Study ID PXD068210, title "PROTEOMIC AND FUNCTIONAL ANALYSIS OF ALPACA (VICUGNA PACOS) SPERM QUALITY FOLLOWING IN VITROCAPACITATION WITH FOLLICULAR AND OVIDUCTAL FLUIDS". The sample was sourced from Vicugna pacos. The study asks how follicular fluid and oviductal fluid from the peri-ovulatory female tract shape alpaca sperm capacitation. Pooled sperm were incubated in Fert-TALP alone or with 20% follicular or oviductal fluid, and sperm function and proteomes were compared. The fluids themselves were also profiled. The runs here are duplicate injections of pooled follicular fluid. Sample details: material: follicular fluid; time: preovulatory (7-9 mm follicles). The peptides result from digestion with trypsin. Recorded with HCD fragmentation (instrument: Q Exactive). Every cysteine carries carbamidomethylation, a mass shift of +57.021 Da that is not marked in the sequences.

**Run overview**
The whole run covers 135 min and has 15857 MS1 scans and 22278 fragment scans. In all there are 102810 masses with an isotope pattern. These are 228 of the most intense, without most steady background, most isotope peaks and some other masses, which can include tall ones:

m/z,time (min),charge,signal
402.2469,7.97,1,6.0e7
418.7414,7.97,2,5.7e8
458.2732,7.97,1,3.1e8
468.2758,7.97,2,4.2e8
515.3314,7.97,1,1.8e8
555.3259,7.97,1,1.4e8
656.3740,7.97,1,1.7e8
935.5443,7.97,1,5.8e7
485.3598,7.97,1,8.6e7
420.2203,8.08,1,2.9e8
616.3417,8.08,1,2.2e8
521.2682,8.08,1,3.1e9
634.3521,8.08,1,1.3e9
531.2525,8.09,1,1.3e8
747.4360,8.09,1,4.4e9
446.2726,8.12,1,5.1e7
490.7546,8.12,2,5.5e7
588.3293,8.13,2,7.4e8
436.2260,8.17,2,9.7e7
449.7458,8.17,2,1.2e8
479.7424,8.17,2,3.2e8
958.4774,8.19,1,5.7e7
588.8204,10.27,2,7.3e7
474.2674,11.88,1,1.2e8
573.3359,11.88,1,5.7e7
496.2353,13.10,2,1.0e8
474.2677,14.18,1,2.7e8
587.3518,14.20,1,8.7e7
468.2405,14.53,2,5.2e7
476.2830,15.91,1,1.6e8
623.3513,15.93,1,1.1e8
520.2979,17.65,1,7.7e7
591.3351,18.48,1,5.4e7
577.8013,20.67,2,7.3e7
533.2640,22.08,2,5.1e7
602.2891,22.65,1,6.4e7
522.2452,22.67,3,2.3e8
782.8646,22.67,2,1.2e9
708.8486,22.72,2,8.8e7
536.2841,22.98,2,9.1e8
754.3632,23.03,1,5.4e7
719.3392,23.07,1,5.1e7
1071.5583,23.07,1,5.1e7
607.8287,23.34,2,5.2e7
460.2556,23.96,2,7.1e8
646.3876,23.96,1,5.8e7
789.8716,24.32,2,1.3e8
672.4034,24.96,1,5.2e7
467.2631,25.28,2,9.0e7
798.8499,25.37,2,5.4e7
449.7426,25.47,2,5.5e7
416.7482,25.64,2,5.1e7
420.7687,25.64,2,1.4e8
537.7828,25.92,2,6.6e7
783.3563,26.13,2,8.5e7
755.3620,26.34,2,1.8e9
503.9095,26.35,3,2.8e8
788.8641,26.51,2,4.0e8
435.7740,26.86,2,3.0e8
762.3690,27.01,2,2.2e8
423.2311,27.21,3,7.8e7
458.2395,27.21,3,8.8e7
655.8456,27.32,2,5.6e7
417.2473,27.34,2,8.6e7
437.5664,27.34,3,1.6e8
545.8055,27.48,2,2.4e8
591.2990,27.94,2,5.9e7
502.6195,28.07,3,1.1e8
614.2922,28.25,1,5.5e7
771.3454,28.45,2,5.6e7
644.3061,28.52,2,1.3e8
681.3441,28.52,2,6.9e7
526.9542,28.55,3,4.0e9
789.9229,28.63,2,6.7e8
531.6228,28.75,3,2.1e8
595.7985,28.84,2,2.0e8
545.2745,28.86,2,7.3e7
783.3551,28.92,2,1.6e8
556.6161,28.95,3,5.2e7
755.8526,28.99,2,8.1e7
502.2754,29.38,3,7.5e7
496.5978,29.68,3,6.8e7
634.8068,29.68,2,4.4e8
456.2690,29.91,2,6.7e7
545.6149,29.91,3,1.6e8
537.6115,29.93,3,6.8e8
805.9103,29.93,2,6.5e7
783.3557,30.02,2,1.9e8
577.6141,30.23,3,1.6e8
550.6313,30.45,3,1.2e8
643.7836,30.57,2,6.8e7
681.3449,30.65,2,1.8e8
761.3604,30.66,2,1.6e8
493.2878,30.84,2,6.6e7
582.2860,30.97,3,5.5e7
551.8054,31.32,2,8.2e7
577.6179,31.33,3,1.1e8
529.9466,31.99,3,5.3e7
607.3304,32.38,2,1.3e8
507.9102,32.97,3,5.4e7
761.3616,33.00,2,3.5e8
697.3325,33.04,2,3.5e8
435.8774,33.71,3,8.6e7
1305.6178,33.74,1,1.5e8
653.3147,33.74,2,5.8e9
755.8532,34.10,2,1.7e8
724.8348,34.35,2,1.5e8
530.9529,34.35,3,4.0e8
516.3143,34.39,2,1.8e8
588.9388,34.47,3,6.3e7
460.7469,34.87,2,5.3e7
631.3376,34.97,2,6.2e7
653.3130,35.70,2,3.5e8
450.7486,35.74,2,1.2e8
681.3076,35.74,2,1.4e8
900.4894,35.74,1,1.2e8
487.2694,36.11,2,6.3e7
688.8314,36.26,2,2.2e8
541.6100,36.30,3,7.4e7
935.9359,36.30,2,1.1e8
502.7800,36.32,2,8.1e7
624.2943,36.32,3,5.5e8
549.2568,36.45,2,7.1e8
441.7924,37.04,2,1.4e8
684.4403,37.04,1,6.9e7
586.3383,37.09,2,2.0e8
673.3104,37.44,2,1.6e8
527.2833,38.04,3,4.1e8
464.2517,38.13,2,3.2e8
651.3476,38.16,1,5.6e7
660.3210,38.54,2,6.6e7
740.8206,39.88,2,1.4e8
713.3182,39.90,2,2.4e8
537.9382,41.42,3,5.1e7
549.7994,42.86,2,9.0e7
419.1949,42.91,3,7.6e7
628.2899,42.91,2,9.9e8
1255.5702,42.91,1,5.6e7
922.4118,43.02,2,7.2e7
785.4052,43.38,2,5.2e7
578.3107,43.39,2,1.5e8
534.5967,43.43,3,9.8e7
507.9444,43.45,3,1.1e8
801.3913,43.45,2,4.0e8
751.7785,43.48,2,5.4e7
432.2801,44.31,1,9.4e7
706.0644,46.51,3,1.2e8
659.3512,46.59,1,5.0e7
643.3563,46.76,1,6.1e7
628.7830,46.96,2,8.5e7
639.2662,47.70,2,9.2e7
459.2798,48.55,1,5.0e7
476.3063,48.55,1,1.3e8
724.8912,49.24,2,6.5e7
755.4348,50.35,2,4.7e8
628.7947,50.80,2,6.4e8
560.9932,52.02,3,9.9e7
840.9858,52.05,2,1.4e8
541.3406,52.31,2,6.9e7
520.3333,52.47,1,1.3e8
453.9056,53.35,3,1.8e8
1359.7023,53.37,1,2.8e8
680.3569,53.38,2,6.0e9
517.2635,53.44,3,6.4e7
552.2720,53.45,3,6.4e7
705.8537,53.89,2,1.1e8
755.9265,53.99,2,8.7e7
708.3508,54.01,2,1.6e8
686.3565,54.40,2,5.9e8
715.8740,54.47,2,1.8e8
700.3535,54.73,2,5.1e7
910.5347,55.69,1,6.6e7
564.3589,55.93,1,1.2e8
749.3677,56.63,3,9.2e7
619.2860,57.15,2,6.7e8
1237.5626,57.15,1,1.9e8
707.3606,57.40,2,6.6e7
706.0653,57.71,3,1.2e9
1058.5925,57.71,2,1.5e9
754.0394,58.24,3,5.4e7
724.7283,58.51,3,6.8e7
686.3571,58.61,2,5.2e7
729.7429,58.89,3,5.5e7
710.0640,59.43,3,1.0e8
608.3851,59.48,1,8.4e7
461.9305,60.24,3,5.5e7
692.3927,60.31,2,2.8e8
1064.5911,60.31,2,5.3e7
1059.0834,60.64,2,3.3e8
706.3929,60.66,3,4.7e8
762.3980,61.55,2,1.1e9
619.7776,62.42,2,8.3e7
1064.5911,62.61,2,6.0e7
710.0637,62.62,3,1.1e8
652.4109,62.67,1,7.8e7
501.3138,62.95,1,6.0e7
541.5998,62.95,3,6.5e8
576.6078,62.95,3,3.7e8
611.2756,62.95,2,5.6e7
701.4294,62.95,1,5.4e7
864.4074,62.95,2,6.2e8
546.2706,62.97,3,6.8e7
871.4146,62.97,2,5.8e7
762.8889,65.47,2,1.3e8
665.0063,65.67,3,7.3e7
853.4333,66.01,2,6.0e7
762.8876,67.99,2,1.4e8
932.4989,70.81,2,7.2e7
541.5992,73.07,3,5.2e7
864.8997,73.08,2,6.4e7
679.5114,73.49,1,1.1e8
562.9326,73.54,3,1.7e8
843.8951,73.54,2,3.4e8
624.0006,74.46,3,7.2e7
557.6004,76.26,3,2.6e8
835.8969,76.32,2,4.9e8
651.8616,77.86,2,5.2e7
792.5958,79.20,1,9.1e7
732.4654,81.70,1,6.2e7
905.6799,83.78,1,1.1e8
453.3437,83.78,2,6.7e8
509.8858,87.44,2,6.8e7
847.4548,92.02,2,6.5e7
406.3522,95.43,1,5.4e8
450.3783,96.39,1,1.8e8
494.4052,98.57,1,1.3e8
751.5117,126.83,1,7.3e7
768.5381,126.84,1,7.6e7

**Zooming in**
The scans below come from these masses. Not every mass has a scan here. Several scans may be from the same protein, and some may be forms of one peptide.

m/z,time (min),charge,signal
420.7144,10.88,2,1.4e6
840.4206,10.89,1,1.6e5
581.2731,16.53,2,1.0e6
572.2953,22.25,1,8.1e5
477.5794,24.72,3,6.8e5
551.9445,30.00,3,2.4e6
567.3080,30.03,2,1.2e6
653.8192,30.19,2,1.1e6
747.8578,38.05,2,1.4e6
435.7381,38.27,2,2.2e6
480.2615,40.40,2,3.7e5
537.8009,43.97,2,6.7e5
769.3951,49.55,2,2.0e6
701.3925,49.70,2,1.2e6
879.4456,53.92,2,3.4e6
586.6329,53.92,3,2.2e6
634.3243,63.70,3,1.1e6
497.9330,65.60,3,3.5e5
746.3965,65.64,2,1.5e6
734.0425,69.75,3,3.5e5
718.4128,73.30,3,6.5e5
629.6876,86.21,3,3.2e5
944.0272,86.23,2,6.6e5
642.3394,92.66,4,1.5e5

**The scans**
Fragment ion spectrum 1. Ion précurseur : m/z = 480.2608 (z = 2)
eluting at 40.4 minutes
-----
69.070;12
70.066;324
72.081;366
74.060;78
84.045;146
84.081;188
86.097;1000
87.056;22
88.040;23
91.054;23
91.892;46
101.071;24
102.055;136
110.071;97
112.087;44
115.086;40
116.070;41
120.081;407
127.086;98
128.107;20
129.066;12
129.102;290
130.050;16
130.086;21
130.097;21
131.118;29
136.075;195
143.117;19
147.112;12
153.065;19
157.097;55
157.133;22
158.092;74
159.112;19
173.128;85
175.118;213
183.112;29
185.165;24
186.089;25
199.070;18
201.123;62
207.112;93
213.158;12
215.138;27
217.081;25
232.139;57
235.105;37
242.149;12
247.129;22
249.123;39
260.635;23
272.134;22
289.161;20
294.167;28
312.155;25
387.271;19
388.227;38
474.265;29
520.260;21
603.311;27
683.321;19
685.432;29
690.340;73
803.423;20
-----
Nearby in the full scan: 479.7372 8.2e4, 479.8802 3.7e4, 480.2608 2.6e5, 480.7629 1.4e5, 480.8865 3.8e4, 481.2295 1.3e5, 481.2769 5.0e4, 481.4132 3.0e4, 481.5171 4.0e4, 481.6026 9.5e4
Hits:
#1 GVLSEIEGR (moderate, 80%)
Marked peaks:
-----
69.070;12 "unassigned"
70.066;324 "unassigned"
72.081;366 "imm. V"
74.060;78 "unassigned"
84.045;146 "imm. E-H2O"
84.081;188 "unassigned"
86.097;1000 "imm. L/I"
87.056;22 "unassigned"
88.040;23 "unassigned"
91.054;23 "unassigned"
91.892;46 "unassigned"
101.071;24 "unassigned"
102.055;136 "imm. E"
110.071;97 "unassigned"
112.087;44 "imm. R-NH3"
115.086;40 "unassigned"
116.070;41 "unassigned"
120.081;407 "unassigned"
127.086;98 "unassigned"
128.107;20 "unassigned"
129.066;12 "unassigned"
129.102;290 "a2"
130.050;16 "unassigned"
130.086;21 "unassigned"
130.097;21 "unassigned"
131.118;29 "unassigned"
136.075;195 "unassigned"
143.117;19 "unassigned"
147.112;12 "unassigned"
153.065;19 "unassigned"
157.097;55 "b2"
157.133;22 "unassigned"
158.092;74 "y1-NH3"
159.112;19 "unassigned"
173.128;85 "internal LS-CO"
175.118;213 "y1"
183.112;29 "internal LS-H2O"
185.165;24 "internal VL-CO"
186.089;25 "unassigned"
199.070;18 "internal SE-H2O"
201.123;62 "internal LS"
207.112;93 "unassigned"
213.158;12 "internal VL"
215.138;27 "unassigned"
217.081;25 "internal SE"
232.139;57 "y2"
235.105;37 "unassigned"
242.149;12 "unassigned"
247.129;22 "unassigned"
249.123;39 "unassigned"
260.635;23 "unassigned"
272.134;22 "unassigned"
289.161;20 "unassigned"
294.167;28 "unassigned"
312.155;25 "unassigned"
387.271;19 "unassigned"
388.227;38 "unassigned"
474.265;29 "y4"
520.260;21 "unassigned"
603.311;27 "y5"
683.321;19 "unassigned"
685.432;29 "unassigned"
690.340;73 "y6"
803.423;20 "y7"
-----

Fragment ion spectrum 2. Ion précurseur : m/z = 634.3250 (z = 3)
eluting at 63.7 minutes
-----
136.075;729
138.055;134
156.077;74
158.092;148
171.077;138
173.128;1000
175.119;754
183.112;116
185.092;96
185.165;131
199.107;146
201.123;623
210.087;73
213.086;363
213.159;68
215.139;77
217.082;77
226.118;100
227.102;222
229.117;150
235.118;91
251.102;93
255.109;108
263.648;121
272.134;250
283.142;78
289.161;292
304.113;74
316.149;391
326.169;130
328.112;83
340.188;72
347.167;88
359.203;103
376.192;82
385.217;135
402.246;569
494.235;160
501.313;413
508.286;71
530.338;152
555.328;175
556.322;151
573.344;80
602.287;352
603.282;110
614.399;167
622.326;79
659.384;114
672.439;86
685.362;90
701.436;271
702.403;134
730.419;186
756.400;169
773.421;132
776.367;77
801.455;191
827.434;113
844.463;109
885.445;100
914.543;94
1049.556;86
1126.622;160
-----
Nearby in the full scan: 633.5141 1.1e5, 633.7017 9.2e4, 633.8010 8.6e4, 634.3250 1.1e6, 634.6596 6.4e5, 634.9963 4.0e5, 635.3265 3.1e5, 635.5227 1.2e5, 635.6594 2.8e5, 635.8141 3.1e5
Hits: no peptide assigned

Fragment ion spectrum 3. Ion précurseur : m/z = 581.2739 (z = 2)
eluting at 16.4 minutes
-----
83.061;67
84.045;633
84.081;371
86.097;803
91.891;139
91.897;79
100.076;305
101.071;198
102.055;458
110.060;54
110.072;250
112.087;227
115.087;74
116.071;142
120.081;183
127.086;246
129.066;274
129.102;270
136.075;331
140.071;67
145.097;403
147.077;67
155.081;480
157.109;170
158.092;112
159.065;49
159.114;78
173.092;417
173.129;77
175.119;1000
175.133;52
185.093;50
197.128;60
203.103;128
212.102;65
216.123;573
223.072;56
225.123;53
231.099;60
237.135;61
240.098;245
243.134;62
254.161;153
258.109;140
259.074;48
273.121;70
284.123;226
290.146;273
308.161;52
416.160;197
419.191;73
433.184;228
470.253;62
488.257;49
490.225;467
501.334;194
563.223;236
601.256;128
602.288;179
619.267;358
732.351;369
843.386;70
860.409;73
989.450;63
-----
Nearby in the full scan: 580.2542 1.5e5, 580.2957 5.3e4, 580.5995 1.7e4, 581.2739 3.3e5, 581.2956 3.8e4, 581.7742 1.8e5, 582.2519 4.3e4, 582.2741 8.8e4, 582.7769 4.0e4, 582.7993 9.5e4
Hits:
#1 ATEQLEAEDR (very strong, 99%)
Marked peaks:
-----
83.061;67 "unassigned"
84.045;633 "imm. E-H2O"
84.081;371 "unassigned"
86.097;803 "imm. L/I"
91.891;139 "unassigned"
91.897;79 "unassigned"
100.076;305 "unassigned"
101.071;198 "imm. Q"
102.055;458 "imm. E"
110.060;54 "unassigned"
110.072;250 "unassigned"
112.087;227 "imm. R-NH3"
115.087;74 "unassigned"
116.071;142 "unassigned"
120.081;183 "unassigned"
127.086;246 "unassigned"
129.066;274 "unassigned"
129.102;270 "unassigned"
136.075;331 "unassigned"
140.071;67 "unassigned"
145.097;403 "a2"
147.077;67 "unassigned"
155.081;480 "b2-H2O"
157.109;170 "y1-H2O"
158.092;112 "y1-NH3"
159.065;49 "unassigned"
159.114;78 "unassigned"
173.092;417 "b2"
173.129;77 "unassigned"
175.119;1000 "y1"
175.133;52 "unassigned"
185.093;50 "unassigned"
197.128;60 "unassigned"
203.103;128 "internal TE-CO"
212.102;65 "unassigned"
216.123;573 "unassigned"
223.072;56 "unassigned"
225.123;53 "internal LE-H2O"
231.099;60 "internal TE"
237.135;61 "unassigned"
240.098;245 "internal EQ-H2O"
243.134;62 "internal LE"
254.161;153 "unassigned"
258.109;140 "internal EQ"
259.074;48 "unassigned"
273.121;70 "y2-NH3"
284.123;226 "b3-H2O"
290.146;273 "y2"
308.161;52 "unassigned"
416.160;197 "unassigned"
419.191;73 "y3"
433.184;228 "unassigned"
470.253;62 "unassigned"
488.257;49 "unassigned"
490.225;467 "y4"
501.334;194 "unassigned"
563.223;236 "unassigned"
601.256;128 "y5-H2O"
602.288;179 "unassigned"
619.267;358 "y5"
732.351;369 "y6"
843.386;70 "y7-NH3"
860.409;73 "y7"
989.450;63 "y8"
-----

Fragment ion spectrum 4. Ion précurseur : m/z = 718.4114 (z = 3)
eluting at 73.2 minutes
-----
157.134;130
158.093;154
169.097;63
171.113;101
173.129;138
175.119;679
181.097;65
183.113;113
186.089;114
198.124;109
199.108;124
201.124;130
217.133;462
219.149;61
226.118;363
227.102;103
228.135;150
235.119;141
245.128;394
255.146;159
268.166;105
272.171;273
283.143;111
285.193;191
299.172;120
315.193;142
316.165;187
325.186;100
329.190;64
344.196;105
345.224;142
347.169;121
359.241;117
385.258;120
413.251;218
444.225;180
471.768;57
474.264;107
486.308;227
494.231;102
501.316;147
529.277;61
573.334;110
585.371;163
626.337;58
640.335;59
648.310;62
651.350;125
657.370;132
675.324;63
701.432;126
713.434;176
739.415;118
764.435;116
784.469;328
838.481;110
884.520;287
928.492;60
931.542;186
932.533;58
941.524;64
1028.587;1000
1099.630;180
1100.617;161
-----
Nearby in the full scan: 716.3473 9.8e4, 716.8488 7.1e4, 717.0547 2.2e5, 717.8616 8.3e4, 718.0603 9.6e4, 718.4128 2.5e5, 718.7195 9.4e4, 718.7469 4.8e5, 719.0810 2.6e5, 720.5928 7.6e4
Hits:
#1 LK(carb)QPFVQGLAPFAQVTLPR (weak, 55%)
#2 (carb)-LKQPFVQGLAPFAQVTLPR (very weak, 35%)
The doubt is over which residue is modified.
Marked peaks for the first candidate:
-----
157.134;130 "unassigned"
158.093;154 "y1-NH3"
169.097;63 "internal AP"
171.113;101 "internal GL"
173.129;138 "internal VT-CO"
175.119;679 "y1"
181.097;65 "unassigned"
183.113;113 "internal VT-H2O"
186.089;114 "internal QG"
198.124;109 "b3-H2O++"
199.108;124 "unassigned"
201.124;130 "internal VT"
217.133;462 "internal PF-CO"
219.149;61 "unassigned"
226.118;363 "internal QP"
227.102;103 "unassigned"
228.135;150 "internal VQ"
235.119;141 "unassigned"
245.128;394 "internal PF"
255.146;159 "y2-NH3"
268.166;105 "b2-NH3"
272.171;273 "y2"
283.143;111 "unassigned"
285.193;191 "b2"
299.172;120 "internal QGL"
315.193;142 "unassigned"
316.165;187 "internal APF"
325.186;100 "unassigned"
329.190;64 "b5++"
344.196;105 "internal PFV"
345.224;142 "unassigned"
347.169;121 "unassigned"
359.241;117 "unassigned"
385.258;120 "y3"
413.251;218 "b3"
444.225;180 "internal PFAQ"
471.768;57 "unassigned"
474.264;107 "unassigned"
486.308;227 "y4"
494.231;102 "unassigned"
501.316;147 "unassigned"
529.277;61 "internal PFVQG"
573.334;110 "unassigned"
585.371;163 "y5"
626.337;58 "unassigned"
640.335;59 "b5-NH3"
648.310;62 "unassigned"
651.350;125 "unassigned"
657.370;132 "b5"
675.324;63 "unassigned"
701.432;126 "unassigned"
713.434;176 "y6"
739.415;118 "b6-NH3"
764.435;116 "unassigned"
784.469;328 "y7"
838.481;110 "unassigned"
884.520;287 "unassigned"
928.492;60 "unassigned"
931.542;186 "y8"
932.533;58 "b17-H2O++"
941.524;64 "b8"
1028.587;1000 "y9"
1099.630;180 "y10"
1100.617;161 "unassigned"
-----

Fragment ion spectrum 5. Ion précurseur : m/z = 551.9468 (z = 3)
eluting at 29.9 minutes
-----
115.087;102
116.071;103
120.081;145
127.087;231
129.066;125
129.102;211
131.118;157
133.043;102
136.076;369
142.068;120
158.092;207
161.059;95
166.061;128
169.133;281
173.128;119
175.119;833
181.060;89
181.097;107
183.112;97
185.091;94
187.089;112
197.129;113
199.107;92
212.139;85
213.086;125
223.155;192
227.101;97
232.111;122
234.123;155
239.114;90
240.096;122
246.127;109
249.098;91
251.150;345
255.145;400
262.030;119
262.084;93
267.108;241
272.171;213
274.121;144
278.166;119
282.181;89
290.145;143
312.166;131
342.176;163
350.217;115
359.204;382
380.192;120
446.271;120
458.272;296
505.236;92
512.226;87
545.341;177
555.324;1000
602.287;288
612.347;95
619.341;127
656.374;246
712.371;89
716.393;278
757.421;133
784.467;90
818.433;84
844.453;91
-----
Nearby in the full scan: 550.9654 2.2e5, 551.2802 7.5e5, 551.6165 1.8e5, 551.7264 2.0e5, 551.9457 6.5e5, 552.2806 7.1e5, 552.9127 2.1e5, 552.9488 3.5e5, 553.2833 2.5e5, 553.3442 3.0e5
Hits:
#1 NM(ox)IHISEPPTETLR (moderate, 70%)
Marked peaks:
-----
115.087;102 "unassigned"
116.071;103 "unassigned"
120.081;145 "unassigned"
127.087;231 "unassigned"
129.066;125 "unassigned"
129.102;211 "unassigned"
131.118;157 "unassigned"
133.043;102 "unassigned"
136.076;369 "unassigned"
142.068;120 "unassigned"
158.092;207 "y1-NH3"
161.059;95 "unassigned"
166.061;128 "unassigned"
169.133;281 "unassigned"
173.128;119 "unassigned"
175.119;833 "y1"
181.060;89 "unassigned"
181.097;107 "unassigned"
183.112;97 "unassigned"
185.091;94 "unassigned"
187.089;112 "unassigned"
197.129;113 "unassigned"
199.107;92 "unassigned"
212.139;85 "unassigned"
213.086;125 "unassigned"
223.155;192 "unassigned"
227.101;97 "unassigned"
232.111;122 "unassigned"
234.123;155 "unassigned"
239.114;90 "unassigned"
240.096;122 "unassigned"
246.127;109 "unassigned"
249.098;91 "unassigned"
251.150;345 "unassigned"
255.145;400 "unassigned"
262.030;119 "unassigned"
262.084;93 "b2"
267.108;241 "unassigned"
272.171;213 "unassigned"
274.121;144 "unassigned"
278.166;119 "unassigned"
282.181;89 "unassigned"
290.145;143 "unassigned"
312.166;131 "unassigned"
342.176;163 "unassigned"
350.217;115 "unassigned"
359.204;382 "unassigned"
380.192;120 "unassigned"
446.271;120 "unassigned"
458.272;296 "unassigned"
505.236;92 "unassigned"
512.226;87 "b4"
545.341;177 "unassigned"
555.324;1000 "unassigned"
602.287;288 "unassigned"
612.347;95 "unassigned"
619.341;127 "y5"
656.374;246 "unassigned"
712.371;89 "unassigned"
716.393;278 "y6"
757.421;133 "unassigned"
784.467;90 "unassigned"
818.433;84 "unassigned"
844.453;91 "unassigned"
-----

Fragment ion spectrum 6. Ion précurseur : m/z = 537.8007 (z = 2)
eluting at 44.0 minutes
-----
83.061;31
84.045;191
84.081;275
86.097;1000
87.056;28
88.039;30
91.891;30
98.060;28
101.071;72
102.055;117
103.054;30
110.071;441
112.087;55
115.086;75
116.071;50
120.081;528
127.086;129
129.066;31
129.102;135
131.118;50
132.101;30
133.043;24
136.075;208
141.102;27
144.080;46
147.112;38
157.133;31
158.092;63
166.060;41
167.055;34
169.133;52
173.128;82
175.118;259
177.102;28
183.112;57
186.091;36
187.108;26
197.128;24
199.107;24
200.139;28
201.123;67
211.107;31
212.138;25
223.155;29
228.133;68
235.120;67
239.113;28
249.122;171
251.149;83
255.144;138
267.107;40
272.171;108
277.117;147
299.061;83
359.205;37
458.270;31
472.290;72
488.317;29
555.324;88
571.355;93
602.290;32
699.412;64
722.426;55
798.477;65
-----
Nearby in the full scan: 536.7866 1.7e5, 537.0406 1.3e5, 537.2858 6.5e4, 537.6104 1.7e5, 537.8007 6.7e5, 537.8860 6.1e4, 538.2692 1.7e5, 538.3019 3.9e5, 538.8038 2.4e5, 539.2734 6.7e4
Hits:
#1 FEVQVTVPR (very strong, 99%)
Marked peaks:
-----
83.061;31 "unassigned"
84.045;191 "imm. E-H2O"
84.081;275 "unassigned"
86.097;1000 "unassigned"
87.056;28 "unassigned"
88.039;30 "unassigned"
91.891;30 "unassigned"
98.060;28 "unassigned"
101.071;72 "imm. Q"
102.055;117 "imm. E"
103.054;30 "unassigned"
110.071;441 "unassigned"
112.087;55 "imm. R-NH3"
115.086;75 "unassigned"
116.071;50 "unassigned"
120.081;528 "imm. F"
127.086;129 "unassigned"
129.066;31 "unassigned"
129.102;135 "unassigned"
131.118;50 "unassigned"
132.101;30 "unassigned"
133.043;24 "unassigned"
136.075;208 "unassigned"
141.102;27 "unassigned"
144.080;46 "unassigned"
147.112;38 "unassigned"
157.133;31 "unassigned"
158.092;63 "y1-NH3"
166.060;41 "unassigned"
167.055;34 "unassigned"
169.133;52 "unassigned"
173.128;82 "unassigned"
175.118;259 "y1"
177.102;28 "unassigned"
183.112;57 "unassigned"
186.091;36 "unassigned"
187.108;26 "unassigned"
197.128;24 "unassigned"
199.107;24 "unassigned"
200.139;28 "unassigned"
201.123;67 "unassigned"
211.107;31 "unassigned"
212.138;25 "unassigned"
223.155;29 "unassigned"
228.133;68 "y4-NH3++"
235.120;67 "unassigned"
239.113;28 "unassigned"
249.122;171 "a2"
251.149;83 "unassigned"
255.144;138 "y2-NH3"
267.107;40 "unassigned"
272.171;108 "y2"
277.117;147 "b2"
299.061;83 "unassigned"
359.205;37 "unassigned"
458.270;31 "unassigned"
472.290;72 "y4"
488.317;29 "unassigned"
555.324;88 "unassigned"
571.355;93 "y5"
602.290;32 "unassigned"
699.412;64 "y6"
722.426;55 "unassigned"
798.477;65 "y7"
-----

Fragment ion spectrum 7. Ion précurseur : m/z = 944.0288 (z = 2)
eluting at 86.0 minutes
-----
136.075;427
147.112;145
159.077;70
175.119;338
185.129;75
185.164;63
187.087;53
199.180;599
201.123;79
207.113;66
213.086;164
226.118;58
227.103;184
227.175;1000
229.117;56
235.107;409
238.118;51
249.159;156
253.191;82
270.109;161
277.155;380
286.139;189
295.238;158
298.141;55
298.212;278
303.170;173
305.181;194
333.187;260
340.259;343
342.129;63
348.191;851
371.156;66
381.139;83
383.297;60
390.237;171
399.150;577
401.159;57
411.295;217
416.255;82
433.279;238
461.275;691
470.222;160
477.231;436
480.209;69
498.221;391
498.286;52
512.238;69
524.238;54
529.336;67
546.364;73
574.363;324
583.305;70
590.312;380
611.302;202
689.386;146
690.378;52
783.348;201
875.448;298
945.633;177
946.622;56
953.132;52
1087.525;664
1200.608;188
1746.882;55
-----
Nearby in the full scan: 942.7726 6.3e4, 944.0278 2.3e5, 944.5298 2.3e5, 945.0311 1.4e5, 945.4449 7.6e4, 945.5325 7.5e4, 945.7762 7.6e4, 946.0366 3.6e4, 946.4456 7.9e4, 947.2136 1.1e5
Hits:
#1 LLIYAILPDGEVIGDSAK (very strong, 98%)
Marked peaks:
-----
136.075;427 "imm. Y"
147.112;145 "y1"
159.077;70 "unassigned"
175.119;338 "unassigned"
185.129;75 "unassigned"
185.164;63 "unassigned"
187.087;53 "unassigned"
199.180;599 "a2"
201.123;79 "y2-NH3"
207.113;66 "unassigned"
213.086;164 "unassigned"
226.118;58 "unassigned"
227.103;184 "unassigned"
227.175;1000 "b2"
229.117;56 "unassigned"
235.107;409 "unassigned"
238.118;51 "unassigned"
249.159;156 "unassigned"
253.191;82 "unassigned"
270.109;161 "internal PDG"
277.155;380 "unassigned"
286.139;189 "internal GEV"
295.238;158 "unassigned"
298.141;55 "unassigned"
298.212;278 "internal AIL"
303.170;173 "unassigned"
305.181;194 "y3"
333.187;260 "unassigned"
340.259;343 "b3"
342.129;63 "unassigned"
348.191;851 "internal IYA"
371.156;66 "unassigned"
381.139;83 "unassigned"
383.297;60 "unassigned"
390.237;171 "internal LIY"
399.150;577 "internal PDGE"
401.159;57 "unassigned"
411.295;217 "unassigned"
416.255;82 "unassigned"
433.279;238 "unassigned"
461.275;691 "internal LIYA"
470.222;160 "unassigned"
477.231;436 "y5"
480.209;69 "unassigned"
498.221;391 "internal PDGEV"
498.286;52 "unassigned"
512.238;69 "unassigned"
524.238;54 "unassigned"
529.336;67 "unassigned"
546.364;73 "a5"
574.363;324 "b5"
583.305;70 "unassigned"
590.312;380 "y6"
611.302;202 "internal PDGEVI"
689.386;146 "y7"
690.378;52 "unassigned"
783.348;201 "unassigned"
875.448;298 "y9"
945.633;177 "unassigned"
946.622;56 "unassigned"
953.132;52 "unassigned"
1087.525;664 "y11"
1200.608;188 "y12"
1746.882;55 "unassigned"
-----

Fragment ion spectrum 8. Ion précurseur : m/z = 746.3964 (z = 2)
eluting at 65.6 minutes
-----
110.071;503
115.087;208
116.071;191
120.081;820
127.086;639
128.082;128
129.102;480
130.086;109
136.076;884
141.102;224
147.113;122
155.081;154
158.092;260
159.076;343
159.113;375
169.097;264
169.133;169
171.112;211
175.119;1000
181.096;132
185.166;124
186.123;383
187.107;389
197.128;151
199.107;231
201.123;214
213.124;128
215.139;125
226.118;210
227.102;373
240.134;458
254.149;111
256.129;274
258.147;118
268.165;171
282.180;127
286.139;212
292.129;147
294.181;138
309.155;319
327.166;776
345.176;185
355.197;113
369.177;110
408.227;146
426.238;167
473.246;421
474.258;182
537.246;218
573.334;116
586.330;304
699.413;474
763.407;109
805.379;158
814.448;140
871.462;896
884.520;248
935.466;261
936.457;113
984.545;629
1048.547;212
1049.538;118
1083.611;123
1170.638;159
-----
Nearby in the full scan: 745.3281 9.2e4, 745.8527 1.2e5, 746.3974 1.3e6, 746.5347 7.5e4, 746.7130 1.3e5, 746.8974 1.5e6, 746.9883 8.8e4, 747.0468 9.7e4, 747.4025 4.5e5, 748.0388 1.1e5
Hits:
#1 ASVSVLGDILGSAM(ox)R (very strong, 99%)
Marked peaks:
-----
110.071;503 "unassigned"
115.087;208 "unassigned"
116.071;191 "unassigned"
120.081;820 "unassigned"
127.086;639 "unassigned"
128.082;128 "unassigned"
129.102;480 "unassigned"
130.086;109 "unassigned"
136.076;884 "unassigned"
141.102;224 "unassigned"
147.113;122 "unassigned"
155.081;154 "unassigned"
158.092;260 "y1-NH3"
159.076;343 "b2"
159.113;375 "unassigned"
169.097;264 "unassigned"
169.133;169 "unassigned"
171.112;211 "unassigned"
175.119;1000 "y1"
181.096;132 "unassigned"
185.166;124 "unassigned"
186.123;383 "unassigned"
187.107;389 "unassigned"
197.128;151 "unassigned"
199.107;231 "unassigned"
201.123;214 "unassigned"
213.124;128 "unassigned"
215.139;125 "unassigned"
226.118;210 "unassigned"
227.102;373 "unassigned"
240.134;458 "b3-H2O"
254.149;111 "unassigned"
256.129;274 "unassigned"
258.147;118 "b3"
268.165;171 "unassigned"
282.180;127 "unassigned"
286.139;212 "internal LGD"
292.129;147 "unassigned"
294.181;138 "unassigned"
309.155;319 "unassigned"
327.166;776 "b4-H2O"
345.176;185 "b4"
355.197;113 "unassigned"
369.177;110 "unassigned"
408.227;146 "unassigned"
426.238;167 "b5-H2O"
473.246;421 "y5-CH4SO"
474.258;182 "unassigned"
537.246;218 "y5"
573.334;116 "unassigned"
586.330;304 "y6-CH4SO"
699.413;474 "y7-CH4SO"
763.407;109 "y7"
805.379;158 "unassigned"
814.448;140 "y8-CH4SO"
871.462;896 "y9-CH4SO"
884.520;248 "unassigned"
935.466;261 "y9"
936.457;113 "unassigned"
984.545;629 "y10-CH4SO"
1048.547;212 "y10"
1049.538;118 "unassigned"
1083.611;123 "y11-CH4SO"
1170.638;159 "b13"
-----

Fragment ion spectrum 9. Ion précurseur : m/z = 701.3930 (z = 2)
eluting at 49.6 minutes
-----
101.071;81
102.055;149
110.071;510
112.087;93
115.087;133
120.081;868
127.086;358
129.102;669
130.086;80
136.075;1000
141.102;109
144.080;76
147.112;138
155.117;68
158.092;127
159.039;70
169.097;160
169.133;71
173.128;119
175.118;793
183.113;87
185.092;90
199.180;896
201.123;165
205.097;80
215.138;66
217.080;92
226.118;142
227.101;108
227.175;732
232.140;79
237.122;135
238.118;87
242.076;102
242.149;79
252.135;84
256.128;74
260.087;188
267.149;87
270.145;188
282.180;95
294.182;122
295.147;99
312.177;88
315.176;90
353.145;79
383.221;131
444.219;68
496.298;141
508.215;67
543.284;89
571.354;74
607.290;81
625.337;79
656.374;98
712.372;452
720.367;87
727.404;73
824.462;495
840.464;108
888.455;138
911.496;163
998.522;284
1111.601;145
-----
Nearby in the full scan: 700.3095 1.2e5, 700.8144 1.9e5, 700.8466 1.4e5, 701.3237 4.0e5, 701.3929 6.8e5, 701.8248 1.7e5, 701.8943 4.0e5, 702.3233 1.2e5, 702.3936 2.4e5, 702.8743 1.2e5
Hits:
#1 LLLSSPALVEM(ox)GR (very strong, 99%)
Marked peaks:
-----
101.071;81 "unassigned"
102.055;149 "imm. E"
110.071;510 "unassigned"
112.087;93 "imm. R-NH3"
115.087;133 "unassigned"
120.081;868 "unassigned"
127.086;358 "unassigned"
129.102;669 "unassigned"
130.086;80 "unassigned"
136.075;1000 "unassigned"
141.102;109 "unassigned"
144.080;76 "unassigned"
147.112;138 "unassigned"
155.117;68 "unassigned"
158.092;127 "y1-NH3"
159.039;70 "unassigned"
169.097;160 "unassigned"
169.133;71 "unassigned"
173.128;119 "unassigned"
175.118;793 "y1"
183.113;87 "unassigned"
185.092;90 "unassigned"
199.180;896 "a2"
201.123;165 "unassigned"
205.097;80 "unassigned"
215.138;66 "unassigned"
217.080;92 "unassigned"
226.118;142 "unassigned"
227.101;108 "unassigned"
227.175;732 "b2"
232.140;79 "y2"
237.122;135 "unassigned"
238.118;87 "internal SPA-H2O"
242.076;102 "unassigned"
242.149;79 "unassigned"
252.135;84 "unassigned"
256.128;74 "internal SPA"
260.087;188 "unassigned"
267.149;87 "unassigned"
270.145;188 "unassigned"
282.180;95 "internal PAL"
294.182;122 "unassigned"
295.147;99 "unassigned"
312.177;88 "unassigned"
315.176;90 "y3-CH4SO"
353.145;79 "unassigned"
383.221;131 "unassigned"
444.219;68 "y4-CH4SO"
496.298;141 "unassigned"
508.215;67 "y4"
543.284;89 "y5-CH4SO"
571.354;74 "unassigned"
607.290;81 "y5"
625.337;79 "unassigned"
656.374;98 "y6-CH4SO"
712.372;452 "unassigned"
720.367;87 "y6"
727.404;73 "y7-CH4SO"
824.462;495 "y8-CH4SO"
840.464;108 "unassigned"
888.455;138 "y8"
911.496;163 "y9-CH4SO"
998.522;284 "y10-CH4SO"
1111.601;145 "y11-CH4SO"
-----

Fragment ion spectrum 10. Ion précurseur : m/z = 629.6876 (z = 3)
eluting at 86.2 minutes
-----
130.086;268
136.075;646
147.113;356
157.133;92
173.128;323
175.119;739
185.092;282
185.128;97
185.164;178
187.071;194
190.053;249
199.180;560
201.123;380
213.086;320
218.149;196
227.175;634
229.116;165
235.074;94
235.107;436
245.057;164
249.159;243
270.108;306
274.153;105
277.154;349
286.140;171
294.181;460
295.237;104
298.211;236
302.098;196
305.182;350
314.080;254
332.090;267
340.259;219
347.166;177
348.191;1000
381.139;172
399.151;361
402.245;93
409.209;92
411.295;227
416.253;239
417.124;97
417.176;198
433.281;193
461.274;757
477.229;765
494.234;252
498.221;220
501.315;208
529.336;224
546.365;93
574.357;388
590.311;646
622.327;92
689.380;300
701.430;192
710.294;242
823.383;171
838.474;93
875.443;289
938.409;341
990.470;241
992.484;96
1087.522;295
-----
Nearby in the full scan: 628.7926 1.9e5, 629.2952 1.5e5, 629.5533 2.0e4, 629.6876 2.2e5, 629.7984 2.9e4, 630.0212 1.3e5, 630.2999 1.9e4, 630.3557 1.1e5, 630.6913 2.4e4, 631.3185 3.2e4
The same neutral mass as scan 7, at another charge and at about the same time. Shared peaks include that scan's b5, y1, y3, y5, y6, y7, y9 and y11.
Hits:
#1 LLIYAILPDGEVIGDSAK (very strong, 99%)
Marked peaks:
-----
130.086;268 "y1-NH3"
136.075;646 "imm. Y"
147.113;356 "y1"
157.133;92 "unassigned"
173.128;323 "unassigned"
175.119;739 "unassigned"
185.092;282 "unassigned"
185.128;97 "unassigned"
185.164;178 "unassigned"
187.071;194 "unassigned"
190.053;249 "unassigned"
199.180;560 "a2"
201.123;380 "y2-NH3"
213.086;320 "unassigned"
218.149;196 "y2"
227.175;634 "b2"
229.116;165 "unassigned"
235.074;94 "unassigned"
235.107;436 "unassigned"
245.057;164 "unassigned"
249.159;243 "unassigned"
270.108;306 "internal PDG"
274.153;105 "unassigned"
277.154;349 "unassigned"
286.140;171 "internal GEV"
294.181;460 "unassigned"
295.237;104 "unassigned"
298.211;236 "internal AIL"
302.098;196 "internal DGE"
305.182;350 "y3"
314.080;254 "unassigned"
332.090;267 "unassigned"
340.259;219 "b3"
347.166;177 "unassigned"
348.191;1000 "internal IYA"
381.139;172 "unassigned"
399.151;361 "internal PDGE"
402.245;93 "unassigned"
409.209;92 "unassigned"
411.295;227 "unassigned"
416.253;239 "unassigned"
417.124;97 "unassigned"
417.176;198 "unassigned"
433.281;193 "unassigned"
461.274;757 "internal LIYA"
477.229;765 "y5"
494.234;252 "unassigned"
498.221;220 "internal PDGEV"
501.315;208 "unassigned"
529.336;224 "unassigned"
546.365;93 "a5"
574.357;388 "b5"
590.311;646 "y6"
622.327;92 "unassigned"
689.380;300 "y7"
701.430;192 "unassigned"
710.294;242 "unassigned"
823.383;171 "unassigned"
838.474;93 "unassigned"
875.443;289 "y9"
938.409;341 "unassigned"
990.470;241 "y10"
992.484;96 "unassigned"
1087.522;295 "y11"
-----

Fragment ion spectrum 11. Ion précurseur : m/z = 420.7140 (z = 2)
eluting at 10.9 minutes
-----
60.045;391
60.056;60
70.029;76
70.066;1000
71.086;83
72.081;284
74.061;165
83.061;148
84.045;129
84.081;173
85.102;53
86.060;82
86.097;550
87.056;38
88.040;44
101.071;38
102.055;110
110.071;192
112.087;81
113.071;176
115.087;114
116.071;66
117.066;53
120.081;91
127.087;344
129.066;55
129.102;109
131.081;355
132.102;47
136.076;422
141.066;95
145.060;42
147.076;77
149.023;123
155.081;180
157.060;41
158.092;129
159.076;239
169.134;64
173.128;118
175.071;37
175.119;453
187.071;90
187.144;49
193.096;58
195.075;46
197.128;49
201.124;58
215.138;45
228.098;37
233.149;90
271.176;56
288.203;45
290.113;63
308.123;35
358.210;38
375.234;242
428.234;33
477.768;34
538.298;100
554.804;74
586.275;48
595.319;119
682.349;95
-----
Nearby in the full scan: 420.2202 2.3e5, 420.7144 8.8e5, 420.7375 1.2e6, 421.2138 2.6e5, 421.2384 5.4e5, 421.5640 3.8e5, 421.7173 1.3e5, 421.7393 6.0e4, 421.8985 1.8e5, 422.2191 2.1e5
Hits:
#1 ASSGYSLR (very strong, 99%)
Marked peaks:
-----
60.045;391 "imm. S"
60.056;60 "unassigned"
70.029;76 "unassigned"
70.066;1000 "unassigned"
71.086;83 "unassigned"
72.081;284 "unassigned"
74.061;165 "unassigned"
83.061;148 "unassigned"
84.045;129 "unassigned"
84.081;173 "unassigned"
85.102;53 "unassigned"
86.060;82 "unassigned"
86.097;550 "imm. L/I"
87.056;38 "unassigned"
88.040;44 "unassigned"
101.071;38 "unassigned"
102.055;110 "unassigned"
110.071;192 "unassigned"
112.087;81 "imm. R-NH3"
113.071;176 "unassigned"
115.087;114 "unassigned"
116.071;66 "unassigned"
117.066;53 "unassigned"
120.081;91 "unassigned"
127.087;344 "unassigned"
129.066;55 "unassigned"
129.102;109 "unassigned"
131.081;355 "a2"
132.102;47 "unassigned"
136.076;422 "imm. Y"
141.066;95 "b2-H2O"
145.060;42 "unassigned"
147.076;77 "unassigned"
149.023;123 "unassigned"
155.081;180 "unassigned"
157.060;41 "unassigned"
158.092;129 "y1-NH3"
159.076;239 "b2"
169.134;64 "unassigned"
173.128;118 "unassigned"
175.071;37 "unassigned"
175.119;453 "y1"
187.071;90 "unassigned"
187.144;49 "unassigned"
193.096;58 "unassigned"
195.075;46 "unassigned"
197.128;49 "unassigned"
201.124;58 "unassigned"
215.138;45 "unassigned"
228.098;37 "b3-H2O"
233.149;90 "unassigned"
271.176;56 "y2-NH3"
288.203;45 "y2"
290.113;63 "internal SGY-H2O"
308.123;35 "internal SGY"
358.210;38 "y3-NH3"
375.234;242 "y3"
428.234;33 "unassigned"
477.768;34 "unassigned"
538.298;100 "y4"
554.804;74 "unassigned"
586.275;48 "unassigned"
595.319;119 "y5"
682.349;95 "y6"
-----

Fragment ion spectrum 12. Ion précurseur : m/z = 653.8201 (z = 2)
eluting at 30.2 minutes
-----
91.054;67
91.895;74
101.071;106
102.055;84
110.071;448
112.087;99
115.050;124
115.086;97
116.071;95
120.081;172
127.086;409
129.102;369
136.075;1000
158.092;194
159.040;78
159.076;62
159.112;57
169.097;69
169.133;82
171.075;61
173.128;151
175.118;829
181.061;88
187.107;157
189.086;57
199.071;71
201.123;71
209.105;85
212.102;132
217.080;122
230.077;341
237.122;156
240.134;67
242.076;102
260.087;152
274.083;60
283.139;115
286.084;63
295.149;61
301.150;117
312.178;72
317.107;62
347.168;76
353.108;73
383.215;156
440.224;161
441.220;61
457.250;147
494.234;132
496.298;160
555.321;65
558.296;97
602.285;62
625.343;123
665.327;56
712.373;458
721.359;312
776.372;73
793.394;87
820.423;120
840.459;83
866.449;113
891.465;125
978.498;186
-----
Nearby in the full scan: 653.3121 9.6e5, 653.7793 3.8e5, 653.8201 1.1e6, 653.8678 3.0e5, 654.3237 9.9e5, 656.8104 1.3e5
Hits:
#1 GGDVSAVYTPNAR (very strong, 99%)
Marked peaks:
-----
91.054;67 "unassigned"
91.895;74 "unassigned"
101.071;106 "unassigned"
102.055;84 "unassigned"
110.071;448 "unassigned"
112.087;99 "imm. R-NH3"
115.050;124 "b2"
115.086;97 "unassigned"
116.071;95 "unassigned"
120.081;172 "unassigned"
127.086;409 "unassigned"
129.102;369 "unassigned"
136.075;1000 "imm. Y"
158.092;194 "y1-NH3"
159.040;78 "unassigned"
159.076;62 "unassigned"
159.112;57 "unassigned"
169.097;69 "unassigned"
169.133;82 "unassigned"
171.075;61 "unassigned"
173.128;151 "unassigned"
175.118;829 "y1"
181.061;88 "unassigned"
187.107;157 "unassigned"
189.086;57 "unassigned"
199.071;71 "unassigned"
201.123;71 "unassigned"
209.105;85 "unassigned"
212.102;132 "unassigned"
217.080;122 "unassigned"
230.077;341 "b3"
237.122;156 "unassigned"
240.134;67 "unassigned"
242.076;102 "unassigned"
260.087;152 "unassigned"
274.083;60 "unassigned"
283.139;115 "internal PNA"
286.084;63 "unassigned"
295.149;61 "unassigned"
301.150;117 "unassigned"
312.178;72 "unassigned"
317.107;62 "unassigned"
347.168;76 "unassigned"
353.108;73 "unassigned"
383.215;156 "unassigned"
440.224;161 "y4-NH3"
441.220;61 "unassigned"
457.250;147 "y4"
494.234;132 "unassigned"
496.298;160 "unassigned"
555.321;65 "unassigned"
558.296;97 "y5"
602.285;62 "unassigned"
625.343;123 "unassigned"
665.327;56 "unassigned"
712.373;458 "unassigned"
721.359;312 "y6"
776.372;73 "unassigned"
793.394;87 "unassigned"
820.423;120 "y7"
840.459;83 "unassigned"
866.449;113 "unassigned"
891.465;125 "y8"
978.498;186 "y9"
-----

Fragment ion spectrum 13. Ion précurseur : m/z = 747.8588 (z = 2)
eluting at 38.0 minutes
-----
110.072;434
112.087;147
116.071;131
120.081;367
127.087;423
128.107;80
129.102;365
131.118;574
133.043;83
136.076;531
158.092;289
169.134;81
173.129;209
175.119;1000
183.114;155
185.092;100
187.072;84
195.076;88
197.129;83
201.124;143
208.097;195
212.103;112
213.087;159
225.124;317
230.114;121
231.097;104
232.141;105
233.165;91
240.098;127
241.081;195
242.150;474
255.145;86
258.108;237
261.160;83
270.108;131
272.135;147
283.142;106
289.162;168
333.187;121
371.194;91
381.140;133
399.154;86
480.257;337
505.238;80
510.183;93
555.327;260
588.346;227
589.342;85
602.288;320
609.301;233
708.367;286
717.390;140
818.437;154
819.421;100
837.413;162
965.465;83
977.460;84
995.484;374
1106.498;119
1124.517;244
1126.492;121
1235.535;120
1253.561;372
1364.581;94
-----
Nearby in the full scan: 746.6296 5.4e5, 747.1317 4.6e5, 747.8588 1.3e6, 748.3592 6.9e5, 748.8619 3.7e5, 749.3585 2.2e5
Hits:
#1 IQEEGTEVEFTGR (very strong, 99%)
Marked peaks:
-----
110.072;434 "unassigned"
112.087;147 "imm. R-NH3"
116.071;131 "unassigned"
120.081;367 "imm. F"
127.087;423 "unassigned"
128.107;80 "unassigned"
129.102;365 "unassigned"
131.118;574 "unassigned"
133.043;83 "unassigned"
136.076;531 "unassigned"
158.092;289 "y1-NH3"
169.134;81 "unassigned"
173.129;209 "unassigned"
175.119;1000 "y1"
183.114;155 "unassigned"
185.092;100 "unassigned"
187.072;84 "internal EG"
195.076;88 "unassigned"
197.129;83 "unassigned"
201.124;143 "unassigned"
208.097;195 "unassigned"
212.103;112 "unassigned"
213.087;159 "internal TE-H2O"
225.124;317 "b2-NH3"
230.114;121 "internal QE-CO"
231.097;104 "internal TE"
232.141;105 "y2"
233.165;91 "unassigned"
240.098;127 "internal QE-H2O"
241.081;195 "unassigned"
242.150;474 "b2"
255.145;86 "unassigned"
258.108;237 "internal QE"
261.160;83 "unassigned"
270.108;131 "unassigned"
272.135;147 "unassigned"
283.142;106 "unassigned"
289.162;168 "unassigned"
333.187;121 "y3"
371.194;91 "b3"
381.140;133 "unassigned"
399.154;86 "unassigned"
480.257;337 "y4"
505.238;80 "unassigned"
510.183;93 "unassigned"
555.327;260 "unassigned"
588.346;227 "unassigned"
589.342;85 "unassigned"
602.288;320 "unassigned"
609.301;233 "y5"
708.367;286 "y6"
717.390;140 "unassigned"
818.437;154 "unassigned"
819.421;100 "unassigned"
837.413;162 "y7"
965.465;83 "unassigned"
977.460;84 "y9-H2O"
995.484;374 "y9"
1106.498;119 "y10-H2O"
1124.517;244 "y10"
1126.492;121 "unassigned"
1235.535;120 "unassigned"
1253.561;372 "y11"
1364.581;94 "y12-NH3"
-----

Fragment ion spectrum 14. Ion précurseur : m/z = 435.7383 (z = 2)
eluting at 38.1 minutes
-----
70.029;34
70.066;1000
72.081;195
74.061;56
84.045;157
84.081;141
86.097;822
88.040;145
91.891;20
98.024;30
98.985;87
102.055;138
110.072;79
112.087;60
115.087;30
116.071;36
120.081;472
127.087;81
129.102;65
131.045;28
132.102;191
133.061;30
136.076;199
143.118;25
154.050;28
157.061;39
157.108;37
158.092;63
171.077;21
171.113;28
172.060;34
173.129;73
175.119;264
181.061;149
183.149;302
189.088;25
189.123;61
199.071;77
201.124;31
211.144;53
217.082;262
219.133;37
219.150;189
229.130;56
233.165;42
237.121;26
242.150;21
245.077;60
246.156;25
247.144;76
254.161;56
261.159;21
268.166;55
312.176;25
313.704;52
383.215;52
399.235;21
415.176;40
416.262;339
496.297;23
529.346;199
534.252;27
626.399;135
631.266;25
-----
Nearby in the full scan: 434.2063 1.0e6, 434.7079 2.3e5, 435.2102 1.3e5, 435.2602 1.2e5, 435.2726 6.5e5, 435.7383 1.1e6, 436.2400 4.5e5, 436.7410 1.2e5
Hits:
#1 EDPIQLR (strong, 90%)
Marked peaks:
-----
70.029;34 "unassigned"
70.066;1000 "imm. P"
72.081;195 "unassigned"
74.061;56 "unassigned"
84.045;157 "imm. E-H2O"
84.081;141 "unassigned"
86.097;822 "imm. L/I"
88.040;145 "imm. D"
91.891;20 "unassigned"
98.024;30 "unassigned"
98.985;87 "unassigned"
102.055;138 "a1"
110.072;79 "unassigned"
112.087;60 "imm. R-NH3"
115.087;30 "unassigned"
116.071;36 "unassigned"
120.081;472 "unassigned"
127.087;81 "unassigned"
129.102;65 "unassigned"
131.045;28 "unassigned"
132.102;191 "unassigned"
133.061;30 "unassigned"
136.076;199 "unassigned"
143.118;25 "unassigned"
154.050;28 "unassigned"
157.061;39 "unassigned"
157.108;37 "y1-H2O"
158.092;63 "y1-NH3"
171.077;21 "unassigned"
171.113;28 "unassigned"
172.060;34 "unassigned"
173.129;73 "unassigned"
175.119;264 "y1"
181.061;149 "unassigned"
183.149;302 "internal PI-CO"
189.088;25 "unassigned"
189.123;61 "unassigned"
199.071;77 "unassigned"
201.124;31 "unassigned"
211.144;53 "internal PI"
217.082;262 "a2"
219.133;37 "unassigned"
219.150;189 "unassigned"
229.130;56 "unassigned"
233.165;42 "unassigned"
237.121;26 "unassigned"
242.150;21 "internal IQ"
245.077;60 "b2"
246.156;25 "unassigned"
247.144;76 "unassigned"
254.161;56 "unassigned"
261.159;21 "unassigned"
268.166;55 "unassigned"
312.176;25 "unassigned"
313.704;52 "y5++"
383.215;52 "unassigned"
399.235;21 "y3-NH3"
415.176;40 "unassigned"
416.262;339 "y3"
496.297;23 "unassigned"
529.346;199 "y4"
534.252;27 "unassigned"
626.399;135 "y5"
631.266;25 "unassigned"
-----

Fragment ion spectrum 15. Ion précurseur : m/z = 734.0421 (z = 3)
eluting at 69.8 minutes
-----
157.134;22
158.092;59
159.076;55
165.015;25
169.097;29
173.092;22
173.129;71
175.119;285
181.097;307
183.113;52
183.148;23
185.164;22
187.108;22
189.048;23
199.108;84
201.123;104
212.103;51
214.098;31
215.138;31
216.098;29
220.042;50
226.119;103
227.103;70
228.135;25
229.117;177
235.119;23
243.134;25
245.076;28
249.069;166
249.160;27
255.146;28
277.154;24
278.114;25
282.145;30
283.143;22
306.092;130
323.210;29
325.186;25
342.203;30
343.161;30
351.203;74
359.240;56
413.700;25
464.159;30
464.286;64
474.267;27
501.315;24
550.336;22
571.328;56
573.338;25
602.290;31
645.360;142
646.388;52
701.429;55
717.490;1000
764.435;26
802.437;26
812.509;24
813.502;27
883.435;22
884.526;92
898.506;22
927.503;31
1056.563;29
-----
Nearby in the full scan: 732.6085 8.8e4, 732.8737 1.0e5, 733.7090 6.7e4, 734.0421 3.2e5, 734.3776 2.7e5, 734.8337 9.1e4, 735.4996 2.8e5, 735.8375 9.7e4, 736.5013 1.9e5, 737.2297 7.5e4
Hits: no peptide assigned

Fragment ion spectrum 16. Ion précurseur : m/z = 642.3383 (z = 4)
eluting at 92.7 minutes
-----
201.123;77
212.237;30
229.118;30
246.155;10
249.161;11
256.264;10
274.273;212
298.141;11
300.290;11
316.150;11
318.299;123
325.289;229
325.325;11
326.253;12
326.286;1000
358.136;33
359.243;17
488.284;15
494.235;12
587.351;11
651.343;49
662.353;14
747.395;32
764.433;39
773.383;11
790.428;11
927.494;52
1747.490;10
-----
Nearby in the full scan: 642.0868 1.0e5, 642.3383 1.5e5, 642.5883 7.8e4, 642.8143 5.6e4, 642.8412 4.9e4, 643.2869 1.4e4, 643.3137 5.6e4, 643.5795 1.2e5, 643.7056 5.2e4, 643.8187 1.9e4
Hits: unidentified

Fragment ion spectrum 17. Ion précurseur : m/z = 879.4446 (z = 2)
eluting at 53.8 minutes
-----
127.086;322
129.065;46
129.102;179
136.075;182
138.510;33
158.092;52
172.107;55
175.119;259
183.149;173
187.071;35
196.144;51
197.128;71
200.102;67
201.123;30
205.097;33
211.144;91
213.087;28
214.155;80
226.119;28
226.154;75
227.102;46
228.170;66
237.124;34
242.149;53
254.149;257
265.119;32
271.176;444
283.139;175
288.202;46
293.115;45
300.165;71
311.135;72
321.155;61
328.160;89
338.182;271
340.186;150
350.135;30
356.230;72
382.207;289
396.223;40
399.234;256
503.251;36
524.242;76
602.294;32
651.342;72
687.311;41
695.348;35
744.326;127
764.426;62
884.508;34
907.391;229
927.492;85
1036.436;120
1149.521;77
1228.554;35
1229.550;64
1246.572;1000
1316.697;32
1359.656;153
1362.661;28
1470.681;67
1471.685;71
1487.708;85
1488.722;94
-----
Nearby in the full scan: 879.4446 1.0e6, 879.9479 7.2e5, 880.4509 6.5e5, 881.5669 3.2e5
Hits:
#1 VK(carb)QLPLEYGYGEYR (strong, 85%)
#2 (carb)-VKQLPLEYGYGEYR (very weak, 5%)
The doubt is over which residue is modified.
Marked peaks for the first candidate:
-----
127.086;322 "unassigned"
129.065;46 "unassigned"
129.102;179 "unassigned"
136.075;182 "imm. Y"
138.510;33 "unassigned"
158.092;52 "y1-NH3"
172.107;55 "unassigned"
175.119;259 "y1"
183.149;173 "internal LP-CO"
187.071;35 "internal GE"
196.144;51 "unassigned"
197.128;71 "unassigned"
200.102;67 "unassigned"
201.123;30 "unassigned"
205.097;33 "unassigned"
211.144;91 "internal LP"
213.087;28 "unassigned"
214.155;80 "internal QL-CO"
226.119;28 "unassigned"
226.154;75 "unassigned"
227.102;46 "unassigned"
228.170;66 "unassigned"
237.124;34 "unassigned"
242.149;53 "internal QL"
254.149;257 "b2-NH3"
265.119;32 "internal EY-CO"
271.176;444 "b2"
283.139;175 "unassigned"
288.202;46 "unassigned"
293.115;45 "internal EY"
300.165;71 "internal K(carb)Q"
311.135;72 "unassigned"
321.155;61 "y2-NH3"
328.160;89 "unassigned"
338.182;271 "y2"
340.186;150 "internal PLE"
350.135;30 "internal EYG"
356.230;72 "unassigned"
382.207;289 "b3-NH3"
396.223;40 "unassigned"
399.234;256 "b3"
503.251;36 "internal PLEY"
524.242;76 "y4"
602.294;32 "unassigned"
651.342;72 "unassigned"
687.311;41 "y5"
695.348;35 "unassigned"
744.326;127 "y6"
764.426;62 "unassigned"
884.508;34 "unassigned"
907.391;229 "y7"
927.492;85 "unassigned"
1036.436;120 "y8"
1149.521;77 "y9"
1228.554;35 "y10-H2O"
1229.550;64 "y10-NH3"
1246.572;1000 "y10"
1316.697;32 "unassigned"
1359.656;153 "y11"
1362.661;28 "unassigned"
1470.681;67 "y12-NH3"
1471.685;71 "y12-NH3 isotope"
1487.708;85 "y12"
1488.722;94 "y12 isotope"
-----

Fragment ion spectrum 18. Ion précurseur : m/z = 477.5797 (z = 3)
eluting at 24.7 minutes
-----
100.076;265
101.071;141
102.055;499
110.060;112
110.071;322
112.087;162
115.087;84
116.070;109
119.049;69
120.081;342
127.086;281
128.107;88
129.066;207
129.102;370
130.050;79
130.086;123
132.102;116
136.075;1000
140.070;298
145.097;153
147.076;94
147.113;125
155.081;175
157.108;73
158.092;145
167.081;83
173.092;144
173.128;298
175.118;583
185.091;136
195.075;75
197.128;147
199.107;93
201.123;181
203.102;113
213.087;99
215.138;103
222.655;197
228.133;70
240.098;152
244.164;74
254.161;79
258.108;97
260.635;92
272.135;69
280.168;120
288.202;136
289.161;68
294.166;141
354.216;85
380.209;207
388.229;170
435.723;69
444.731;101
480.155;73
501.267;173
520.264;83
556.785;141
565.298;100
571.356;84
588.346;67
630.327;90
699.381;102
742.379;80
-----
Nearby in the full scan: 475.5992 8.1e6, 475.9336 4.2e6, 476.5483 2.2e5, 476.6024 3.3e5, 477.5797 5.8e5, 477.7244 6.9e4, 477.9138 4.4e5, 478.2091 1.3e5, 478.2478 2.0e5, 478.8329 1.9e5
Hits:
#1 ATEQLEAEDRLR (very strong, 99%)
Marked peaks:
-----
100.076;265 "unassigned"
101.071;141 "imm. Q"
102.055;499 "imm. E"
110.060;112 "unassigned"
110.071;322 "unassigned"
112.087;162 "imm. R-NH3"
115.087;84 "unassigned"
116.070;109 "unassigned"
119.049;69 "unassigned"
120.081;342 "unassigned"
127.086;281 "unassigned"
128.107;88 "unassigned"
129.066;207 "unassigned"
129.102;370 "unassigned"
130.050;79 "unassigned"
130.086;123 "unassigned"
132.102;116 "unassigned"
136.075;1000 "unassigned"
140.070;298 "unassigned"
145.097;153 "a2"
147.076;94 "unassigned"
147.113;125 "unassigned"
155.081;175 "b2-H2O"
157.108;73 "y1-H2O"
158.092;145 "y1-NH3"
167.081;83 "unassigned"
173.092;144 "b2"
173.128;298 "unassigned"
175.118;583 "y1"
185.091;136 "unassigned"
195.075;75 "unassigned"
197.128;147 "unassigned"
199.107;93 "unassigned"
201.123;181 "unassigned"
203.102;113 "unassigned"
213.087;99 "unassigned"
215.138;103 "unassigned"
222.655;197 "y3++"
228.133;70 "unassigned"
240.098;152 "unassigned"
244.164;74 "unassigned"
254.161;79 "unassigned"
258.108;97 "unassigned"
260.635;92 "unassigned"
272.135;69 "unassigned"
280.168;120 "y4++"
288.202;136 "y2"
289.161;68 "unassigned"
294.166;141 "unassigned"
354.216;85 "unassigned"
380.209;207 "y6++"
388.229;170 "unassigned"
435.723;69 "y7-H2O++"
444.731;101 "y7++"
480.155;73 "unassigned"
501.267;173 "y8++"
520.264;83 "unassigned"
556.785;141 "y9-NH3++"
565.298;100 "y9++"
571.356;84 "unassigned"
588.346;67 "unassigned"
630.327;90 "unassigned"
699.381;102 "unassigned"
742.379;80 "y6-NH3"
-----

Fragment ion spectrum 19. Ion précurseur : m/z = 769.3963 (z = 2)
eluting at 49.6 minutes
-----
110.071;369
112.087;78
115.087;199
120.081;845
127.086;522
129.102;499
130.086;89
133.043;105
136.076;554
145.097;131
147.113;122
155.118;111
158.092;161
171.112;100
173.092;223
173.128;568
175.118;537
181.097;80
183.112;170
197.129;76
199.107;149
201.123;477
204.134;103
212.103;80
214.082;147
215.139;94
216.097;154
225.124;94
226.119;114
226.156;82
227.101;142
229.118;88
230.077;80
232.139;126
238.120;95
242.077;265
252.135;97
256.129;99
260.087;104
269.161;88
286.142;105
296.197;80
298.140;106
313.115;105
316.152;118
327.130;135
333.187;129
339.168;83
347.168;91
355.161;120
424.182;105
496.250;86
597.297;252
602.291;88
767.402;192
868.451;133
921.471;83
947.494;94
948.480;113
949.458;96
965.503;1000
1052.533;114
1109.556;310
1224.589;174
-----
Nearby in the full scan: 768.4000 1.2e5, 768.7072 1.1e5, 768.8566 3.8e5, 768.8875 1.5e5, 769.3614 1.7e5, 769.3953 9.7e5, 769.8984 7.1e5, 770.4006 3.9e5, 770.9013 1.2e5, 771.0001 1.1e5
Hits:
#1 LSLDGSPTGITYGTR (very strong, 99%)
Marked peaks:
-----
110.071;369 "unassigned"
112.087;78 "imm. R-NH3"
115.087;199 "unassigned"
120.081;845 "unassigned"
127.086;522 "unassigned"
129.102;499 "unassigned"
130.086;89 "unassigned"
133.043;105 "unassigned"
136.076;554 "imm. Y"
145.097;131 "unassigned"
147.113;122 "unassigned"
155.118;111 "unassigned"
158.092;161 "y1-NH3"
171.112;100 "internal GI"
173.092;223 "unassigned"
173.128;568 "a2"
175.118;537 "y1"
181.097;80 "internal PT-H2O"
183.112;170 "b2-H2O"
197.129;76 "internal IT-H2O"
199.107;149 "internal PT"
201.123;477 "b2"
204.134;103 "unassigned"
212.103;80 "unassigned"
214.082;147 "unassigned"
215.139;94 "internal IT"
216.097;154 "unassigned"
225.124;94 "unassigned"
226.119;114 "unassigned"
226.156;82 "unassigned"
227.101;142 "unassigned"
229.118;88 "internal LD"
230.077;80 "unassigned"
232.139;126 "unassigned"
238.120;95 "internal PTG-H2O"
242.077;265 "internal DGS-H2O"
252.135;97 "unassigned"
256.129;99 "internal PTG"
260.087;104 "internal DGS"
269.161;88 "unassigned"
286.142;105 "internal LDG"
296.197;80 "b3-H2O"
298.140;106 "unassigned"
313.115;105 "unassigned"
316.152;118 "unassigned"
327.130;135 "unassigned"
333.187;129 "y3"
339.168;83 "unassigned"
347.168;91 "unassigned"
355.161;120 "unassigned"
424.182;105 "unassigned"
496.250;86 "y4"
597.297;252 "y5"
602.291;88 "unassigned"
767.402;192 "y7"
868.451;133 "y8"
921.471;83 "unassigned"
947.494;94 "y9-H2O"
948.480;113 "y9-NH3"
949.458;96 "unassigned"
965.503;1000 "y9"
1052.533;114 "y10"
1109.556;310 "y11"
1224.589;174 "y12"
-----

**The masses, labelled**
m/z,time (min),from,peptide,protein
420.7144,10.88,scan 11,ASSGYSLR,KLKB1
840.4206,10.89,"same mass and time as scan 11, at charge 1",ASSGYSLR,KLKB1
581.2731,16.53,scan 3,ATEQLEAEDR,AGT
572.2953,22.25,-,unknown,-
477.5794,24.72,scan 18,ATEQLEAEDRLR,AGT
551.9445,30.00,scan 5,NM(ox)IHISEPPTETLR (uncertain),"A2M, if the peptide is right"
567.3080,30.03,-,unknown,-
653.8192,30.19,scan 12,GGDVSAVYTPNAR,KLKB1
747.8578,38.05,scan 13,IQEEGTEVEFTGR,A2M
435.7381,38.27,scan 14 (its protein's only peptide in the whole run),EDPIQLR,RTL4 (rests on one peptide)
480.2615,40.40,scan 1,GVLSEIEGR (uncertain),"C8B, if the peptide is right"
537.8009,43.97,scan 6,FEVQVTVPR,A2M
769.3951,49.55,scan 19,LSLDGSPTGITYGTR,KLKB1
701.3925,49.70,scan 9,LLLSSPALVEM(ox)GR,A2M
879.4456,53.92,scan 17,VK(carb)QLPLEYGYGEYR (site uncertain),C8B
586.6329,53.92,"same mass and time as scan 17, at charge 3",VK(carb)QLPLEYGYGEYR (site uncertain),C8B
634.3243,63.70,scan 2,unknown,-
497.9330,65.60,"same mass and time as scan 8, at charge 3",ASVSVLGDILGSAM(ox)R,A2M
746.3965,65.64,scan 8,ASVSVLGDILGSAM(ox)R,A2M
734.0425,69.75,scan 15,unknown,-
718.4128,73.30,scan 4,LK(carb)QPFVQGLAPFAQVTLPR (site uncertain),AGT
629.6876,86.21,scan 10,LLIYAILPDGEVIGDSAK,A2M
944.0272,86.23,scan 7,LLIYAILPDGEVIGDSAK,A2M
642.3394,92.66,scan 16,unknown,-

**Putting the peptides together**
- Scans 3, 4 and 18: 3 peptides of Angiotensinogen (AGT, A0ABM5E5F2). These scans cover residues 82-93 and 209-227 of its 477 residues.
- Scans 6, 7, 8, 9, 10 and 13: 5 peptides of Alpha-2-macroglobulin isoform X1 (A2M, A0ABM5CPB1). These scans cover residues 256-264, 353-365, 567-584, 732-744 and 977-991 of its 1507 residues. Scan 5 may belong here too.
- Scans 11, 12 and 19: 3 peptides of Plasma kallikrein isoform X1 (KLKB1, A0A6I9HWK5). These scans cover residues 33-45 and 351-373 of its 635 residues.